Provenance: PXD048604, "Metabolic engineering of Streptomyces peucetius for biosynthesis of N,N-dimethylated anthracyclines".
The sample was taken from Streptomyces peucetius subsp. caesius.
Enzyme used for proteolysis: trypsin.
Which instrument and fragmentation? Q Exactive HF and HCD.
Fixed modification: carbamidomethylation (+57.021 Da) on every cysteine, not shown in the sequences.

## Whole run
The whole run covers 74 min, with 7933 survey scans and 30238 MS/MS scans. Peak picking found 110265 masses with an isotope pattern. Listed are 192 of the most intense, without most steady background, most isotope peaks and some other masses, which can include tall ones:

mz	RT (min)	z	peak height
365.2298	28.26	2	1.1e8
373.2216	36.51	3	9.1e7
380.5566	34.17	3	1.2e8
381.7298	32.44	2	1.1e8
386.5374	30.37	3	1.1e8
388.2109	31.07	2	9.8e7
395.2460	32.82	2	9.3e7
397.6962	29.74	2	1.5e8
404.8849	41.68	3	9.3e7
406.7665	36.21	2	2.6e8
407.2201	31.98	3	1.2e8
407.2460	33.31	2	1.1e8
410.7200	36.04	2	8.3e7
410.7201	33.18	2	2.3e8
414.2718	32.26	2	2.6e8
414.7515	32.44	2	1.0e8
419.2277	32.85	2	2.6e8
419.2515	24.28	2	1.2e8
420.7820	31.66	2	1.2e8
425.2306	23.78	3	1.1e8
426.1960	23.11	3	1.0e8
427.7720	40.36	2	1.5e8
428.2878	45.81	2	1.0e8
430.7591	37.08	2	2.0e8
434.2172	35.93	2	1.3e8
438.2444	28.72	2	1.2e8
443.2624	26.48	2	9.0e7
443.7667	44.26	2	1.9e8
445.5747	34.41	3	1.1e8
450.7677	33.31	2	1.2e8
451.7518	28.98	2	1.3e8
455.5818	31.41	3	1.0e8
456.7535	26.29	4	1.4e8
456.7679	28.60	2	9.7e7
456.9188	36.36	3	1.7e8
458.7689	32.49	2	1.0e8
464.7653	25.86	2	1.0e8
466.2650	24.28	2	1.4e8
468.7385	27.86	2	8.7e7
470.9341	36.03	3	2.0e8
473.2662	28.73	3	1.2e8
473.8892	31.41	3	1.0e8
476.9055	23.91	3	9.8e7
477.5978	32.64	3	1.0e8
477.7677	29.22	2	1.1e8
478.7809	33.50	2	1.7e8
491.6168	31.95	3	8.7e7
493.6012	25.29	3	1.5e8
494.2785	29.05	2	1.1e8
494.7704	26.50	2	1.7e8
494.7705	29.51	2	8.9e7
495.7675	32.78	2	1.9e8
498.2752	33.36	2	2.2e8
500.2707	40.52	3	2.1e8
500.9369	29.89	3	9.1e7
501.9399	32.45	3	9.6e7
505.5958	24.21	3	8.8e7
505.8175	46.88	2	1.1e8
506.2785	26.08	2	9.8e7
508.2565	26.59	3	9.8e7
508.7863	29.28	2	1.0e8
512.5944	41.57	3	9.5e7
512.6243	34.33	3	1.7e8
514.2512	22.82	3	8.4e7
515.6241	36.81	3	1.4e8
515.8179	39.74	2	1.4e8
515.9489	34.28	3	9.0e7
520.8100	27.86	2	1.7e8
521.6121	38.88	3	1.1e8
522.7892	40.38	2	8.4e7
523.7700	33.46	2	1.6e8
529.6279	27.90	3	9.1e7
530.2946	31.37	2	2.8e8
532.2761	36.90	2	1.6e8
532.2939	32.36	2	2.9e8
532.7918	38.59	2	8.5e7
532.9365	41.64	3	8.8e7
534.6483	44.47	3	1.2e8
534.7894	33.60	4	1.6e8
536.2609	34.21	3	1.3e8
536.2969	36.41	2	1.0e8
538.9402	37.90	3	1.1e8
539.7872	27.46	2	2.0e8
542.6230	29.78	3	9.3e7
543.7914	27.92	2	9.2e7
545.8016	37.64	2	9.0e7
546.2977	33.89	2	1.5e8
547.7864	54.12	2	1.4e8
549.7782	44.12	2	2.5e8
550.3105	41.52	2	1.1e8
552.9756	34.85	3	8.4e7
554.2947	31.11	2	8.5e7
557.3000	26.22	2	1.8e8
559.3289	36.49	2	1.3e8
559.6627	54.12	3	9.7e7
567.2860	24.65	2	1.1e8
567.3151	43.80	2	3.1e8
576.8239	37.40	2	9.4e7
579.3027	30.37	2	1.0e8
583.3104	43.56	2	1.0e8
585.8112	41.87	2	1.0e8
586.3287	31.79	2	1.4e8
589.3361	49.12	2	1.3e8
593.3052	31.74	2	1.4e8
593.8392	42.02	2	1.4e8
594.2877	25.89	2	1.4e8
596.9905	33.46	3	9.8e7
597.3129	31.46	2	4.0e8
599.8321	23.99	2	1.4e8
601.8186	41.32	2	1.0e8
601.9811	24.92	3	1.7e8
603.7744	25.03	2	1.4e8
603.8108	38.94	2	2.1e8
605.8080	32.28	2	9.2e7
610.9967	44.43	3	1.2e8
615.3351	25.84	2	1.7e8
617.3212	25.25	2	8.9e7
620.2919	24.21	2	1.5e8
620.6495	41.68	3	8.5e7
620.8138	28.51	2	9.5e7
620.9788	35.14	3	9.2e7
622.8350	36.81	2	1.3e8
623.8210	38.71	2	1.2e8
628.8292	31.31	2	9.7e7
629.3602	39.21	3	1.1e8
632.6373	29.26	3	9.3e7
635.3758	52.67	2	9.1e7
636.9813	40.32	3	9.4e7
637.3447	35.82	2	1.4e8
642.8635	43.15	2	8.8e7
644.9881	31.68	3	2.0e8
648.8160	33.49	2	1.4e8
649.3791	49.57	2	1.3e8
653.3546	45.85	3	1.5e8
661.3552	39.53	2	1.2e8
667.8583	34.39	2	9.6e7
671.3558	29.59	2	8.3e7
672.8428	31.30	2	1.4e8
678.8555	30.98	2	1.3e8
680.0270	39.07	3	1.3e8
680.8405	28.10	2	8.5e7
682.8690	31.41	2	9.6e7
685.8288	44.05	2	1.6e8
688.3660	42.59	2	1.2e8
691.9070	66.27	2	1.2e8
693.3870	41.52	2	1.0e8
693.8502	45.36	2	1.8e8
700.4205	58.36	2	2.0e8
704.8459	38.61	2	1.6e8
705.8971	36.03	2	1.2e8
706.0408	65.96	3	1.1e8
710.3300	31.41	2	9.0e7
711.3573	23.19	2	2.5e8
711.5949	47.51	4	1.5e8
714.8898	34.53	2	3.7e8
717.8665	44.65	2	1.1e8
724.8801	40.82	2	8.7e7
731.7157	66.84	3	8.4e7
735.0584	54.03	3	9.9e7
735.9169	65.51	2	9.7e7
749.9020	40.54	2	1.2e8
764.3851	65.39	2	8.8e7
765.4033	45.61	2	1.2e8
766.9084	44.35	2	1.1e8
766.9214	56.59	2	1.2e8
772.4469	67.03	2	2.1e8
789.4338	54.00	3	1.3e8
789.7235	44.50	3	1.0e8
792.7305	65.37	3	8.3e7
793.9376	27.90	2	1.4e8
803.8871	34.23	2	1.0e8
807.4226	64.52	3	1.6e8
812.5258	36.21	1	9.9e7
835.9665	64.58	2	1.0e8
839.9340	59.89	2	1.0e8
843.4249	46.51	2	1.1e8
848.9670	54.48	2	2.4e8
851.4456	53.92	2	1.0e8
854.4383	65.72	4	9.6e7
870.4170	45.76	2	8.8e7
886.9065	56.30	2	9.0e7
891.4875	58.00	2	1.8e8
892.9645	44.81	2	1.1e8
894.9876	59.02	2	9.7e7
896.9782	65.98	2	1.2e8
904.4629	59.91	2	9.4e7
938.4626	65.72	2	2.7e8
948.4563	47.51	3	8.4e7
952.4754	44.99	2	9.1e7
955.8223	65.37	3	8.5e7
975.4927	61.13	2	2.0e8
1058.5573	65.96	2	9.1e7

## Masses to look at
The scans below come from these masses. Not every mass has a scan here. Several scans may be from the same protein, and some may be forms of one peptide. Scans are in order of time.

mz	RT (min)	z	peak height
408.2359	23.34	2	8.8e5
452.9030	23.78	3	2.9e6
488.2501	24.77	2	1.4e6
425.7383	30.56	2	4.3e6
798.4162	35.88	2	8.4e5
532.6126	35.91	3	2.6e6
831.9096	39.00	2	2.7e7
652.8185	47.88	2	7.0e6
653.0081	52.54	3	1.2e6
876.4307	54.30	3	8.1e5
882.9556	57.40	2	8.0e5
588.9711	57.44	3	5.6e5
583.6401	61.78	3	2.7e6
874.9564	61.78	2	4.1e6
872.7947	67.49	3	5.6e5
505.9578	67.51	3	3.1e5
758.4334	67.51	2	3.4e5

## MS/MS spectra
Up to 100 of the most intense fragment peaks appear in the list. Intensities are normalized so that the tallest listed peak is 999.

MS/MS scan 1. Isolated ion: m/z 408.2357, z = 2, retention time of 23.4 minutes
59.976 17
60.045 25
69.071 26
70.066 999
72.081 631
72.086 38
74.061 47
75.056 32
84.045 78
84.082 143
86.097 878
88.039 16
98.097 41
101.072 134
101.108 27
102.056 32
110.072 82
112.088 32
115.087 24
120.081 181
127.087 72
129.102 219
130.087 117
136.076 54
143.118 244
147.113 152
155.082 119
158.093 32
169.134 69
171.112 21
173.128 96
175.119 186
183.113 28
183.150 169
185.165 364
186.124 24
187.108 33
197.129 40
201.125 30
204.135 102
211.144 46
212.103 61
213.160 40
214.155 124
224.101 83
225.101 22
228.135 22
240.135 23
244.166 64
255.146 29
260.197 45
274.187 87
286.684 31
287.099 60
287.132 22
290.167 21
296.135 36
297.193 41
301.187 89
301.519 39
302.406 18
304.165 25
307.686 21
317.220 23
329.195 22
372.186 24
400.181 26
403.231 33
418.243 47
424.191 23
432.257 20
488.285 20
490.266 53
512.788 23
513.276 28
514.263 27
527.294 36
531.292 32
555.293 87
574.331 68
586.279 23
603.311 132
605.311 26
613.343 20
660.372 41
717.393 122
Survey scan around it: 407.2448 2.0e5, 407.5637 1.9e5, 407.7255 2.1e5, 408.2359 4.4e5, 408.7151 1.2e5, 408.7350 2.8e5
Ions assigned: y1 147.113, y2 204.135, y3 317.220, y5 488.285, y6 603.311, b2 213.160, y1-H2O 129.102, y1-NH3 130.087, y2-H2O 186.124, y2-NH3 187.108, a2 185.165, int DGN 287.099, int LDGN 400.181, Imm-V 72.081, Imm-K-NH3 84.082, Imm-L/I 86.097, Imm-D 88.039, Imm-K 101.108
Best match: VLDGNLGK - 95%

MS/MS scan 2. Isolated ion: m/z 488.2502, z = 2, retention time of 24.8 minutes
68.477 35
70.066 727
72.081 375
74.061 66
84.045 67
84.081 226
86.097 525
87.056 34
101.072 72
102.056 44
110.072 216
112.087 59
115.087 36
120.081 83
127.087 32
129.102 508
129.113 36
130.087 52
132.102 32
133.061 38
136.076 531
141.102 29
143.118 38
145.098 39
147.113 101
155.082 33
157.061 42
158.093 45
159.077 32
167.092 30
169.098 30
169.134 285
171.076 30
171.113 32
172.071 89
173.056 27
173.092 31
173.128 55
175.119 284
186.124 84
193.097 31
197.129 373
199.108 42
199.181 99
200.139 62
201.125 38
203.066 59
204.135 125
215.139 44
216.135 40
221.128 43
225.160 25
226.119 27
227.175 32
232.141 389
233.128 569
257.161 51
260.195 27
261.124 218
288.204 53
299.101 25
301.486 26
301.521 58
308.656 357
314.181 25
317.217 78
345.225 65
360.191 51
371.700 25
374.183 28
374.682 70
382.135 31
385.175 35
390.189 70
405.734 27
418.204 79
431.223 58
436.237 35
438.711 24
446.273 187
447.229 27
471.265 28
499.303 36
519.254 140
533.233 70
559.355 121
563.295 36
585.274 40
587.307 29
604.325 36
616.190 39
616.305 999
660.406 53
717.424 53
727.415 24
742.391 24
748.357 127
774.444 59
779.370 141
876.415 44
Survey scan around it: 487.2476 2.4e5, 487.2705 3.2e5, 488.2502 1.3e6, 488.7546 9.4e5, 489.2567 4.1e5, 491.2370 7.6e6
Ions assigned: y1 175.119, y2 232.141, y4 418.204, y5 519.254, y6 616.305, y6++ 308.656, y7 779.370, y7++ 390.189, y8 876.415, y8++ 438.711, b2 197.129, b3 360.191, y1-NH3 158.093, a2 169.134, int TA-CO 145.098, int TA-H2O 155.082, int PT-CO 171.113, int DG 173.056, int TA 173.092, int PT 199.108, int PY-CO 233.128, int PY 261.124, int PTAD 385.175, Imm-P 70.066, Imm-V 72.081, Imm-T 74.061, Imm-R-NH3 112.087, Imm-R 129.113, Imm-Y 136.076
Best match: VPYPTADGR - 99%

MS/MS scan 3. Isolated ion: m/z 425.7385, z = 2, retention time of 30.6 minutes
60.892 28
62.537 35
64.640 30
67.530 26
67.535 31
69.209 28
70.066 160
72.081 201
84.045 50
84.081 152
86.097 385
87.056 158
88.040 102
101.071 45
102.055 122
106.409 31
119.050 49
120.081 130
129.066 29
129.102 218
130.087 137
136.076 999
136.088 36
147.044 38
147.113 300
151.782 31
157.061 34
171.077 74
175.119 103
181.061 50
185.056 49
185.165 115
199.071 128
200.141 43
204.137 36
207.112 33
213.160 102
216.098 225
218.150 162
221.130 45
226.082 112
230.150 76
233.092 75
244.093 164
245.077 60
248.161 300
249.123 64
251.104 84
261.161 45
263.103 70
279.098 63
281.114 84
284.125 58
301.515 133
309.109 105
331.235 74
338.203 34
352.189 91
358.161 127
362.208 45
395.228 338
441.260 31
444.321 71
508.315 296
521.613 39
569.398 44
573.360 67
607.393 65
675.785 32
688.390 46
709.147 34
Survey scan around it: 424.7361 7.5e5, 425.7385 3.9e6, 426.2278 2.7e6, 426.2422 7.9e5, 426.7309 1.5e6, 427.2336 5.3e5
Ions assigned: y1 147.113, y2 248.161, y3 395.228, y4 508.315, b2 244.093, y1-H2O 129.102, y1-NH3 130.087, y2-H2O 230.150, b2-H2O 226.082, a1 87.056, a2 216.098, int IFT 362.208, Imm-V 72.081, Imm-E-H2O 84.045, Imm-K-NH3 84.081, Imm-L/I 86.097, Imm-E 102.055, Imm-F 120.081
Best match: NEVIFTK - 99%

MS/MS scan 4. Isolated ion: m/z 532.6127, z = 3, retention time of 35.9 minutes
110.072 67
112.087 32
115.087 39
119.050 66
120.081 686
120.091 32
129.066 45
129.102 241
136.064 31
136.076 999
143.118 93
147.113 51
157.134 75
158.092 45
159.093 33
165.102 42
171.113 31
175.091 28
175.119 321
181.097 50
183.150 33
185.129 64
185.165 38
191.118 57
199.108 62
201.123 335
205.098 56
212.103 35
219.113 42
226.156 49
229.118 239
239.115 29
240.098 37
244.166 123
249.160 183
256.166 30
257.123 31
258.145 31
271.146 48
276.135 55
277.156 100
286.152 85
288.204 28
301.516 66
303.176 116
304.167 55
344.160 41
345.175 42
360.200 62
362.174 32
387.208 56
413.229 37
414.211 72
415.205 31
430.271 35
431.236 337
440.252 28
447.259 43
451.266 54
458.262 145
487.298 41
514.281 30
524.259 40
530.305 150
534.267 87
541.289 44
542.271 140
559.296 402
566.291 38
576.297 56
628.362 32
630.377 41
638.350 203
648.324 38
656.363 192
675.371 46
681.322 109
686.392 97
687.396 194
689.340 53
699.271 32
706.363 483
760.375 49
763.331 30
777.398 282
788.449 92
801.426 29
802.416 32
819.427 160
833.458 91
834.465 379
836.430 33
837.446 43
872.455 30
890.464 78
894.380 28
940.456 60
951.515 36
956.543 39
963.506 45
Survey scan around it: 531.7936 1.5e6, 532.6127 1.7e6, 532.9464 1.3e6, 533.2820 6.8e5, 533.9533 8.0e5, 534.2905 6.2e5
Ions assigned: y1 175.119, y2 303.176, y3 431.236, y4 559.296, y5 706.363, y6 777.398, y7 940.456, b3 345.175, b4 458.262, b6 656.363, b7 819.427, b8 890.464, y1-NH3 158.092, y2-NH3 286.152, y3-H2O 413.229, y3-NH3 414.211, y4-NH3 542.271, y5-NH3 689.340, y6-NH3 760.375, b4-H2O 440.252, b6-H2O 638.350, b8-H2O 872.455, a6 628.362, int PT-CO 171.113, int PT-H2O 181.097, int AF-CO 191.118, int PT 199.108, int DL-CO 201.123, int AF 219.113, int DL 229.118, int QQ 257.123, int FQ 276.135, int PTY-H2O 344.160, int PTY 362.174, Imm-R-NH3 112.087, Imm-F 120.081, Imm-Y 136.076
Best match: KTDLPTYAFQQQR - 99%
Looks chimeric with: LYLVETAQK, charge 2, m/z 532.80; its peaks: y1 147.113, b2 277.156, y4 447.259, y5 576.297, y6 675.371, y7 788.449, y8 951.515

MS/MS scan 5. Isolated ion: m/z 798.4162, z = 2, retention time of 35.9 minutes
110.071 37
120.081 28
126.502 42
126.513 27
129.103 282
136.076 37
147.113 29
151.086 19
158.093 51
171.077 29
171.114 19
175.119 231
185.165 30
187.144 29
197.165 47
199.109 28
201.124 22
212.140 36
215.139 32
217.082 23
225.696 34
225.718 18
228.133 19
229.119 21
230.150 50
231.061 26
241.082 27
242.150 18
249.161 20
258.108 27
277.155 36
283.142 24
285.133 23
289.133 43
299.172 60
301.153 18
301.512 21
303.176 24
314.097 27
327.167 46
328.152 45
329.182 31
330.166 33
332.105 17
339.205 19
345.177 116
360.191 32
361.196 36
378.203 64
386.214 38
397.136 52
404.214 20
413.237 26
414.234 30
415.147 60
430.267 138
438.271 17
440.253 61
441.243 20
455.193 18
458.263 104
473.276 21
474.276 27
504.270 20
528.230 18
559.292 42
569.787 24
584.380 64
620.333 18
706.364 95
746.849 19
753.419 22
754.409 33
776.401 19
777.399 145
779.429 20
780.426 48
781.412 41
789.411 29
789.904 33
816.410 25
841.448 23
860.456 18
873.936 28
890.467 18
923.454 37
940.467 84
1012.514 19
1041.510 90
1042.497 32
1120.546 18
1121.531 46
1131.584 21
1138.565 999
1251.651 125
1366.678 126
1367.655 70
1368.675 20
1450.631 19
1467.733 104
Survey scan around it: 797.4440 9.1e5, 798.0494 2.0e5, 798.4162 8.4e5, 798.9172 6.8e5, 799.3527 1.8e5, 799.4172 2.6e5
Same neutral mass as scan 4, at another charge and at about the same time. Shared peaks include scan 4's b4, b8, y1, y2, y4, y5, y6 and y7.
Ions assigned: y1 175.119, y2 303.176, y4 559.292, y5 706.364, y6 777.399, y7 940.467, y8 1041.510, y9 1138.565, y9++ 569.787, y10 1251.651, y11 1366.678, y12 1467.733, b2 230.150, b3 345.177, b4 458.263, b8 890.467, y1-NH3 158.093, y9-H2O 1120.546, y9-NH3 1121.531, b2-H2O 212.140, b3-H2O 327.167, b3-NH3 328.152, b4-H2O 440.253, a4 430.267, parent-H2O++ 789.411, parent-NH3++ 789.904, int PT-CO 171.114, int PT 199.109, int DL-CO 201.124, int TD 217.082, int DL 229.119, int TDL 330.166, Imm-F 120.081, Imm-Y 136.076
Best match: KTDLPTYAFQQQR - 99%

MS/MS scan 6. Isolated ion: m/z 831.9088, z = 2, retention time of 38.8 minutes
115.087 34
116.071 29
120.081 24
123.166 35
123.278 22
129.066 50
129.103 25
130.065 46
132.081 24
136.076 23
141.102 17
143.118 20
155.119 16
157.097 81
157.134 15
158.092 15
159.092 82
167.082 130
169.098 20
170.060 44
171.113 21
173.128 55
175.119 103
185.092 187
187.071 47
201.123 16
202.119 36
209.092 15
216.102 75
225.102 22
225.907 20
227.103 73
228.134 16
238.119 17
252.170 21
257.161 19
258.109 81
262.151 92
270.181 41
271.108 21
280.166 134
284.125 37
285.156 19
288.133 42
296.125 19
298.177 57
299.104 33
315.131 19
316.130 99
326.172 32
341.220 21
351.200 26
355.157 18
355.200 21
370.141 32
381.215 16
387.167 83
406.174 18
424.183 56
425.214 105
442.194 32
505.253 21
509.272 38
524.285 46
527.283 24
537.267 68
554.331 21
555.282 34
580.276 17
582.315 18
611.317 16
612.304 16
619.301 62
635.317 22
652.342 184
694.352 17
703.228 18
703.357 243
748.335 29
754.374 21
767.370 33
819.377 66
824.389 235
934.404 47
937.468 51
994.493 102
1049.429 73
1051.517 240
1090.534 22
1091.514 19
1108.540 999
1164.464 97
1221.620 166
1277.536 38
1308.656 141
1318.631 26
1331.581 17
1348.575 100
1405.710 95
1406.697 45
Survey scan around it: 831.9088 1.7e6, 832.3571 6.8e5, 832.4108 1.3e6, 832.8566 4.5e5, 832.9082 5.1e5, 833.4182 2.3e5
Ions assigned: -
Best match: not identified
A peptide near this m/z would explain some peaks: WEALDDDAENGCIR, charge 2, m/z 832.36; its peaks: y1 175.119, b2 316.130, b3 387.167, y4 505.253, y5 619.301, y7 819.377, y8 934.404, y9 1049.429, y10 1164.464, y11 1277.536, y12 1348.575

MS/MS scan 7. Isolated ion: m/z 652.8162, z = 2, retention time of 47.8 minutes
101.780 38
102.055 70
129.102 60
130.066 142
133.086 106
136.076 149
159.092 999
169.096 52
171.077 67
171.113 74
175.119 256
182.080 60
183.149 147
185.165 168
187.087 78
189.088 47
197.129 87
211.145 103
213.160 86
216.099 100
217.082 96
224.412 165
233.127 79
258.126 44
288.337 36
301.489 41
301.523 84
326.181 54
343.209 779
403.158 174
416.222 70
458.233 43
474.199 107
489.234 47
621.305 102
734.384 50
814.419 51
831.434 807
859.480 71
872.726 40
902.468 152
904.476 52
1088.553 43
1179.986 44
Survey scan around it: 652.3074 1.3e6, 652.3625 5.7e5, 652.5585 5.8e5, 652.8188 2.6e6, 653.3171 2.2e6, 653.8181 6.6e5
Ions assigned: y1 175.119, y3 343.209, y4 458.233, y5 621.305, y6 734.384, y7 831.434, y7++ 416.222, y8 902.468, y9 1088.553, b2 217.082, b3 403.158, b4 474.199, y3-NH3 326.181, a2 189.088, int AP 169.096, int PL-CO 183.149, int PL 211.145, int WA 258.126, int PLYD 489.234, Imm-Y 136.076, Imm-W 159.092
Best match: TDWAPLYDPAR - 99%

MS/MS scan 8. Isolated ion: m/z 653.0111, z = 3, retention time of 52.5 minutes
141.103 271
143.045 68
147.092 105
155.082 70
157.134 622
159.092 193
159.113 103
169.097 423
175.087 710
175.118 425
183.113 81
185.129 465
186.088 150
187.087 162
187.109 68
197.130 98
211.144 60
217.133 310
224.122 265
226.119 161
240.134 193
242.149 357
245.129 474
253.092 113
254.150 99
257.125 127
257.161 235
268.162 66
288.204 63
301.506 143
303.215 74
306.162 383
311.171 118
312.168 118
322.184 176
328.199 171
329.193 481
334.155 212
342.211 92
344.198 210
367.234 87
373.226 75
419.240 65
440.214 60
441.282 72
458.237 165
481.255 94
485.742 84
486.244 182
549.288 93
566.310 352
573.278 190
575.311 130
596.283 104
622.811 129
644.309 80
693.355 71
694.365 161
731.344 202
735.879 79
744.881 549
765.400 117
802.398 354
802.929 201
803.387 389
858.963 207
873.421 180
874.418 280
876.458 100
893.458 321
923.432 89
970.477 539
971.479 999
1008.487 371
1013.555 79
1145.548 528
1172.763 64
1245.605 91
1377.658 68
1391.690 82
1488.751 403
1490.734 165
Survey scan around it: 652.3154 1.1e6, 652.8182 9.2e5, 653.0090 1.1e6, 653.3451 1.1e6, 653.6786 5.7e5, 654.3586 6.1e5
Ions assigned: y1 175.118, y2 322.184, y4 566.310, y5 694.365, y6 765.400, y7 893.458, y8 1008.487, y9 1145.548, y9++ 573.278, y10++ 622.811, b2 185.129, b3 242.149, b14 1391.690, b15 1488.751, b15++ 744.881, y4-NH3 549.288, b15-H2O++ 735.879, a2 157.134, int GAG 186.088, int GVP 254.150, int AGAG 257.125, int VPF 344.198, int PFVH 481.255, int PFVHD 596.283
Best match: LAGAGVPFVHDQAQPFFR - 99%
Looks chimeric with: FWPAASWEPGR, charge 2, m/z 652.32; its peaks: y3 329.193, b2 334.155, y4 458.237, y5 644.309, y6 731.344, y8 873.421, y9 970.477

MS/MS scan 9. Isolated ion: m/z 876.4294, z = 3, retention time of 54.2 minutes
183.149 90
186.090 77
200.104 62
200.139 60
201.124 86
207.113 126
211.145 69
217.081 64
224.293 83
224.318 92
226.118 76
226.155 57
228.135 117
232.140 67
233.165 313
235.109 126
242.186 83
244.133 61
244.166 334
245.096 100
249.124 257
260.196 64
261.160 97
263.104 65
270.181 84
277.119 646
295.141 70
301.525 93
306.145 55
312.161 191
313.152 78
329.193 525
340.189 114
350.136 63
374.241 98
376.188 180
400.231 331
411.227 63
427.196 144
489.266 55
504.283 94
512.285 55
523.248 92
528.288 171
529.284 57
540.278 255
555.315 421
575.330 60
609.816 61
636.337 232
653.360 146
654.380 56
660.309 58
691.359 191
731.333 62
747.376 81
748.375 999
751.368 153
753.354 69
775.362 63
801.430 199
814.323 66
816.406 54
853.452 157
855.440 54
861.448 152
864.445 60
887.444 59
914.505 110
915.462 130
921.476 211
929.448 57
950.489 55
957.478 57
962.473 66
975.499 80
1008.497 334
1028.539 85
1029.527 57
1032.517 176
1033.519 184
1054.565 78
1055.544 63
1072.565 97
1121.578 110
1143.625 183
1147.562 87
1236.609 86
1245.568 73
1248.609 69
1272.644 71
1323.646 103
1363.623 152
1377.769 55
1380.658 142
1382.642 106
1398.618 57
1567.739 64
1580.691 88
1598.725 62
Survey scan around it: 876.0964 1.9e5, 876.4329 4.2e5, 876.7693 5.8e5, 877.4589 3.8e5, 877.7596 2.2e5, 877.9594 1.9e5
Ions assigned: y2 232.140, y3 329.193, y4 400.231, y5 528.288, y6 691.359, y7 748.375, y8 861.448, y9 975.499, y10 1032.517, y11 1147.562, y12 1248.609, y13 1363.623, y19++ 1033.519, b2 277.119, b3 376.188, b8 915.462, b9 1028.539, y3-NH3 312.161, y15-NH3 1580.691, a2 249.124, int APG 226.118, int PSQ-H2O 295.141, int PSQ 313.152, int YAD 350.136, int PSQN 427.196, int NLIY 504.283, int PSQNL 540.278, int PSQNLI 653.360
Best match: FEVPSQNLIYADTDGNIGYQAPGR selected as M+2 - 99%

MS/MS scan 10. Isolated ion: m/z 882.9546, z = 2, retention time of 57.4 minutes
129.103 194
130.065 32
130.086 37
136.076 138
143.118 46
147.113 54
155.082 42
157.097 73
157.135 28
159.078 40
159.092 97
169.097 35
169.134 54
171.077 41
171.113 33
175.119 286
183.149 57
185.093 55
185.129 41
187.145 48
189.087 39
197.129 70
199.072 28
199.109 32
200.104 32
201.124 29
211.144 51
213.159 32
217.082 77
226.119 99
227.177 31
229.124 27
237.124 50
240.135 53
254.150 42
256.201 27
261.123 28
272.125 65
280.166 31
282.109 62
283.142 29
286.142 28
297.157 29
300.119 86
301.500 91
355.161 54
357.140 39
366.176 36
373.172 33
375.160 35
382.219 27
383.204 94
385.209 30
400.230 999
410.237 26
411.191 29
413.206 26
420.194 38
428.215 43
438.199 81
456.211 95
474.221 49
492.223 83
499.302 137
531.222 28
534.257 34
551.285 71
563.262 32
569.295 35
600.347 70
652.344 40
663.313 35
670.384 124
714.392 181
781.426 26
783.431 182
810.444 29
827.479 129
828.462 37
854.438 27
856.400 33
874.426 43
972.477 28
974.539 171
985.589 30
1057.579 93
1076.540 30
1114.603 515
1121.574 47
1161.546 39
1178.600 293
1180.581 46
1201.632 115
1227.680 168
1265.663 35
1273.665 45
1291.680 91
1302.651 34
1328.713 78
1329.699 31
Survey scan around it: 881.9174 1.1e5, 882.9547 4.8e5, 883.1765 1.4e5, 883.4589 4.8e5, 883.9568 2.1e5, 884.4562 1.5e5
Ions assigned: y1 175.119, y3 400.230, y4 499.302, y5 600.347, y6 714.392, y7 827.479, y8 974.539, y9 1121.574, y10 1178.600, y11 1291.680, y15++ 854.438, b2 157.097, b3 272.125, b4 373.172, b5 474.221, y3-H2O 382.219, y3-NH3 383.204, y7-NH3 810.444, y9-CH4SO 1057.579, y10-CH4SO 1114.603, y11-CH4SO 1227.680, y11-H2O 1273.665, b4-H2O 355.161, b5-H2O 456.211, b6-H2O 569.295, a2 129.103, parent-NH3++ 874.426, int IG-CO 143.118, int VP-CO 169.134, int IG 171.113, int DT-CO 189.087, int VP 197.129, int DT-H2O 199.072, int TV 201.124, int DT 217.082, int PQ 226.119
Best match: GVDTTIGM[+15.9949]FLNTVPQR - 99%

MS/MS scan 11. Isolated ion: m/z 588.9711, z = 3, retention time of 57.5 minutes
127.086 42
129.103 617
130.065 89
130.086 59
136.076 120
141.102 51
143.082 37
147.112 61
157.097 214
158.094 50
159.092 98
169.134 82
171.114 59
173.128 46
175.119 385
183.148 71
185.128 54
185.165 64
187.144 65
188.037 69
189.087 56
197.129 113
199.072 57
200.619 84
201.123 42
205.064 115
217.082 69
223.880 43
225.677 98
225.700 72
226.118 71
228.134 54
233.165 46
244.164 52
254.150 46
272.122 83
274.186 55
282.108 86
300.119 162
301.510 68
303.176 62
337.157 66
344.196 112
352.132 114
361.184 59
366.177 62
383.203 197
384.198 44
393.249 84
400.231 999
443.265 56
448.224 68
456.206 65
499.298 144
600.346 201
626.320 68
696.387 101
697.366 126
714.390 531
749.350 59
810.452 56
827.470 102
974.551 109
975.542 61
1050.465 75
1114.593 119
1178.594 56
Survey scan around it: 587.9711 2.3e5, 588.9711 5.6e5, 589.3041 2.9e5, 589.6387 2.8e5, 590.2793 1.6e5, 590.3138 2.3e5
The same neutral mass as scan 10, at another charge and at about the same time. Recurring here: that scan's y1, y3, y4, y5, y6, y7, y8 and y10.
Ions assigned: y1 175.119, y2 303.176, y3 400.231, y3++ 200.619, y4 499.298, y5 600.346, y6 714.390, y7 827.470, y8 974.551, y10 1178.594, b2 157.097, b3 272.122, y1-NH3 158.094, y3-NH3 383.203, y6-H2O 696.387, y6-NH3 697.366, y7-NH3 810.452, y10-CH4SO 1114.593, b5-H2O 456.206, b7-H2O 626.320, a2 129.103, int VP-CO 169.134, int IG 171.114, int TV-CO 173.128, int DT-CO 189.087, int VP 197.129, int DT-H2O 199.072, int TV 201.123, int GM[+15.9949] 205.064, int DT 217.082, int PQ 226.118, int LN 228.134, int GM[+15.9949]F 352.132
Best match: GVDTTIGM[+15.9949]FLNTVPQR - 99%

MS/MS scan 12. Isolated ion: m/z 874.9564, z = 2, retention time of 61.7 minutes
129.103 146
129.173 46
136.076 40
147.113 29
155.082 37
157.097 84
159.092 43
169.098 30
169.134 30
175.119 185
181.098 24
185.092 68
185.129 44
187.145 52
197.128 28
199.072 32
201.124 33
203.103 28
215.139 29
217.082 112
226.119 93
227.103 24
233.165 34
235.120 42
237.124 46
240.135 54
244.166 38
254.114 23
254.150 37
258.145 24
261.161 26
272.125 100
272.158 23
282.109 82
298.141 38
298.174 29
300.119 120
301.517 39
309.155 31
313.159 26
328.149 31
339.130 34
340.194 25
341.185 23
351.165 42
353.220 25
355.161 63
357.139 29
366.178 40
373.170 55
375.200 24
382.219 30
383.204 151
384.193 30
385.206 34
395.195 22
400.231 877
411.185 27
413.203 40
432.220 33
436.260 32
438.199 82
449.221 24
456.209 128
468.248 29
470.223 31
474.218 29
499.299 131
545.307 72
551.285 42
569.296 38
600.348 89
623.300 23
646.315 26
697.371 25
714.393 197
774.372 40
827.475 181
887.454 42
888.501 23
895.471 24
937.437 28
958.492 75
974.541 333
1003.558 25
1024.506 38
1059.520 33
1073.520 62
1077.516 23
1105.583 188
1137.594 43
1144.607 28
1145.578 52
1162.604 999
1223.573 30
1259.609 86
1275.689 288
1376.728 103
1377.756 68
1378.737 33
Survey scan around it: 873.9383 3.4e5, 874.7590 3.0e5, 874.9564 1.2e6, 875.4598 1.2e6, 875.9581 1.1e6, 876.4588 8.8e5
Compared with scan 11, this peptide measures about 15.99 Da lighter. The peaks in common include scan 11's b3, y1, y3, y4, y5, y6, y7 and y8. Shifted by that mass: scan 11's y10 to 1162.604.
Ions assigned: y1 175.119, y3 400.231, y4 499.299, y5 600.348, y6 714.393, y7 827.475, y8 974.541, y9 1105.583, y10 1162.604, y11 1275.689, y12 1376.728, b2 157.097, b3 272.125, b4 373.170, b5 474.218, y3-H2O 382.219, y3-NH3 383.204, y6-NH3 697.371, y10-NH3 1145.578, b3-H2O 254.114, b4-H2O 355.161, b5-H2O 456.209, b6-H2O 569.296, a2 129.103, int VP-CO 169.134, int TT-H2O 185.092, int TI-CO 187.145, int VP 197.128, int DT-H2O 199.072, int TV 201.124, int TT 203.103, int TI 215.139, int DT 217.082, int PQ 226.119, int FL-CO 233.165, int FL 261.161, int TVP 298.174, int FLN 375.200, int IGMF 449.221
Best match: GVDTTIGMFLNTVPQR - 99%

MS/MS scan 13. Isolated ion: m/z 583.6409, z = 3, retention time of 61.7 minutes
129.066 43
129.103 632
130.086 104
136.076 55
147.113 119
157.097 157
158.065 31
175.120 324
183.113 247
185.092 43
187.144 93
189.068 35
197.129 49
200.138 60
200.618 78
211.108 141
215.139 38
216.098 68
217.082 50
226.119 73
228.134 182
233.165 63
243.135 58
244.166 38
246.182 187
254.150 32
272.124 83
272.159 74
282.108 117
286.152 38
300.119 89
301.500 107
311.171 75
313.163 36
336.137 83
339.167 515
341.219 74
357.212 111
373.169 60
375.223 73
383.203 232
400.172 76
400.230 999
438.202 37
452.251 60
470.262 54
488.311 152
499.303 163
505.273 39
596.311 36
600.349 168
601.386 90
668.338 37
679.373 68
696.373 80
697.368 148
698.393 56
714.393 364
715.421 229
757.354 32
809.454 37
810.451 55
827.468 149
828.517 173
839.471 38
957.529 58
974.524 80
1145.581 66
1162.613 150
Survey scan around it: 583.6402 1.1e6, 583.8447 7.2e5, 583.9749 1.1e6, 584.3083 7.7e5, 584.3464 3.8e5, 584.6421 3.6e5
The same neutral mass as scan 12, in a different charge state and at about the same time. The peaks in common include scan 12's y1, y3, y4, y5, y6, y7, y8 and y10.
Ions assigned: y1 175.120, y3 400.230, y3++ 200.618, y4 499.303, y5 600.349, y6 714.393, y7 827.468, y8 974.524, y10 1162.613, b2 157.097, b3 272.124, b4 373.169, y2-NH3 286.152, y3-NH3 383.203, y6-H2O 696.373, y6-NH3 697.368, y7-H2O 809.454, y7-NH3 810.451, y8-NH3 957.529, y10-NH3 1145.581, b8-H2O 757.354, a2 129.103, int TI-CO 187.144, int GM 189.068, int VP 197.129, int LN-CO 200.138, int TI 215.139, int NT 216.098, int DT 217.082, int PQ 226.119, int LN 228.134, int TIG-H2O 254.150, int TIG 272.159, int GMF 336.137
Best match: GVDTTIGMFLNTVPQR - 99%

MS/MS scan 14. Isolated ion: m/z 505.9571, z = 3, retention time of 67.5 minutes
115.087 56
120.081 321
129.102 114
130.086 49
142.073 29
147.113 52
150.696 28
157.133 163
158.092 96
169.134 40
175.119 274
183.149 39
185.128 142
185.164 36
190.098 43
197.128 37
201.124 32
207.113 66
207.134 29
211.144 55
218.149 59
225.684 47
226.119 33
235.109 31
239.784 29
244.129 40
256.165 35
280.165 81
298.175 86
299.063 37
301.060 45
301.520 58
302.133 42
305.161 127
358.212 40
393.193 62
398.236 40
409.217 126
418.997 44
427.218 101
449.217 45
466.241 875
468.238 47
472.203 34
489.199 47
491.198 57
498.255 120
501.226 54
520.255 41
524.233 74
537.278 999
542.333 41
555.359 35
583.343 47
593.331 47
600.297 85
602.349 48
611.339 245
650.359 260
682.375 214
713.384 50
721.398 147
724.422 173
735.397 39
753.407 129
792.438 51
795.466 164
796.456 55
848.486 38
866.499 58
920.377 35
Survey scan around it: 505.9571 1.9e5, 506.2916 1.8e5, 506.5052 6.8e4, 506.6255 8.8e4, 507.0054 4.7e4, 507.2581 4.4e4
Ions assigned: y1 175.119, y3 409.217, y4 466.241, y5 537.278, y6 650.359, y7 721.398, y8 792.438, b2 211.144, b6 611.339, b7 724.422, b8 795.466, b9 866.499, y1-NH3 158.092, y2-NH3 305.161, y4-NH3 449.217, y5-NH3 520.255, b6-H2O 593.331, b9-H2O 848.486, a2 183.149, a6 583.343, int AL-CO 157.133, int PV-CO 169.134, int AL 185.128, int PV 197.128, int VT 201.124, int SF-CO 207.113, int SF 235.109, int ALA 256.165, int PVT-H2O 280.165, int PVT 298.175, int TEA 302.133, int PVTE 427.218, int PVTEA 498.255, Imm-F 120.081
Best match: LPVTEALAALAGSFR - 99%

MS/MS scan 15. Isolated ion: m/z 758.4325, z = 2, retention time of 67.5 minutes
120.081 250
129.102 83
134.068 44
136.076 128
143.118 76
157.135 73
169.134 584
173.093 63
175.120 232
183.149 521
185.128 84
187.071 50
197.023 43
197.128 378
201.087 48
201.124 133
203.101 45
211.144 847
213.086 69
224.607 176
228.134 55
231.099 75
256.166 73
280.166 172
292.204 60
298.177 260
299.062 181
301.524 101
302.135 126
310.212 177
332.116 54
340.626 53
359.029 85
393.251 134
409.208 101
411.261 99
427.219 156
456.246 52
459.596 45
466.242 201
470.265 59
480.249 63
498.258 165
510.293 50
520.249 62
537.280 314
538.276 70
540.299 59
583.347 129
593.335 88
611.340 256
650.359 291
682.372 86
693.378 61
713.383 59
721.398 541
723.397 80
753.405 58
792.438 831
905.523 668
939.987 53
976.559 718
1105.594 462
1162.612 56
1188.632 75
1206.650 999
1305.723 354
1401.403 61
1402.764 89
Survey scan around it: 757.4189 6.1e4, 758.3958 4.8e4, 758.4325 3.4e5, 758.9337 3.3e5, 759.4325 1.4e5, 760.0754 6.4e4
Same neutral mass as scan 14, at another charge and at about the same time. Recurring here: that scan's b2, b6, y1, y4, y5, y6, y7 and y8.
Ions assigned: y1 175.120, y4 466.242, y5 537.280, y6 650.359, y7 721.398, y8 792.438, y9 905.523, y10 976.559, y11 1105.594, y12 1206.650, y13 1305.723, y14 1402.764, b2 211.144, b3 310.212, b4 411.261, b5 540.299, b6 611.340, y5-NH3 520.249, y12-H2O 1188.632, y14-NH3++ 693.378, b3-H2O 292.204, b4-H2O 393.251, b6-H2O 593.335, a2 183.149, a6 583.347, int AL-CO 157.135, int PV-CO 169.134, int EA-CO 173.093, int AL 185.128, int PV 197.128, int EA 201.087, int VT 201.124, int TE-CO 203.101, int TE-H2O 213.086, int TE 231.099, int ALA 256.166, int PVT-H2O 280.166, int PVT 298.177, int TEA 302.135, int PVTE 427.219, int PVTEA 498.258, Imm-F 120.081
Best match: LPVTEALAALAGSFR - 99%

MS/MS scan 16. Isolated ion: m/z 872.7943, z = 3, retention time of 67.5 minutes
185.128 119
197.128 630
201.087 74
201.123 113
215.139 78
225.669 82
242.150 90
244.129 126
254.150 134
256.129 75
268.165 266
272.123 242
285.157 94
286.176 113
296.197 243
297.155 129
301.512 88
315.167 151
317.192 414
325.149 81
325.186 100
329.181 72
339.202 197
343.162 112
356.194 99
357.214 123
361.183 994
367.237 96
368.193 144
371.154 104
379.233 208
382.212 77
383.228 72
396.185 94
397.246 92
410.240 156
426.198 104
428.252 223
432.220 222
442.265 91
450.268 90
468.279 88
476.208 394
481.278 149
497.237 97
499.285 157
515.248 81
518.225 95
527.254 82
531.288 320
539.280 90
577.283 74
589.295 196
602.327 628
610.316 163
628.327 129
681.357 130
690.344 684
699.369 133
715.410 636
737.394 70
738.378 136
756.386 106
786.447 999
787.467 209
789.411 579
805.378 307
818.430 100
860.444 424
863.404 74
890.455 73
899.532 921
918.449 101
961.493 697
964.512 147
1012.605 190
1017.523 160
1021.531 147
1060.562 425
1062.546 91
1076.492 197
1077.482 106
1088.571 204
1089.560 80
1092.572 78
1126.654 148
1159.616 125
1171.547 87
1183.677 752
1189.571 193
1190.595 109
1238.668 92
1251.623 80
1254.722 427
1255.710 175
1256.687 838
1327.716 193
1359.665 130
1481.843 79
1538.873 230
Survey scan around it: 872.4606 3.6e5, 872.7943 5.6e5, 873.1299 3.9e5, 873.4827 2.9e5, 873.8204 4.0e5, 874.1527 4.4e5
Ions assigned: y3 361.183, y4 476.208, y5 589.295, y6 690.344, y7 789.411, y8 860.444, y9 961.493, y10 1060.562, y11 1159.616, y12 1256.687, y13 1327.716, b3 272.123, b5 426.198, b6 527.254, b11 1076.492, b12 1189.571, b14 1359.665, y12-H2O 1238.668, b12-H2O 1171.547, a3 244.129, int PGT 256.129, int VAP 268.165, int PVV 296.197, int PGTS 343.162, int PVVT 397.246, int PVVTA 468.279
Best match: AAEPGTSTFVDLVAPVVTAVTLN[+0.9840]GER selected as M+1 - 30%; else anything else - 70%

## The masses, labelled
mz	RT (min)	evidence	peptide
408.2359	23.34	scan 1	VLDGNLGK
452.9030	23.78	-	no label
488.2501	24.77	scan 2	VPYPTADGR
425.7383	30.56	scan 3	NEVIFTK
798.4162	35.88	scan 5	KTDLPTYAFQQQR
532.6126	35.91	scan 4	KTDLPTYAFQQQR
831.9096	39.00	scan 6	no label
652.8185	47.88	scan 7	TDWAPLYDPAR
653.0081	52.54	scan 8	LAGAGVPFVHDQAQPFFR
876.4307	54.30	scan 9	FEVPSQNLIYADTDGNIGYQAPGR selected as M+2
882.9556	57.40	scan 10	GVDTTIGM[+15.9949]FLNTVPQR
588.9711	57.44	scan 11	GVDTTIGM[+15.9949]FLNTVPQR
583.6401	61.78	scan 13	GVDTTIGMFLNTVPQR
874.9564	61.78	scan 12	GVDTTIGMFLNTVPQR
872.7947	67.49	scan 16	AAEPGTSTFVDLVAPVVTAVTLN[+0.9840]GER selected as M+1 (only a guess)
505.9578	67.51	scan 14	LPVTEALAALAGSFR
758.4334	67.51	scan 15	LPVTEALAALAGSFR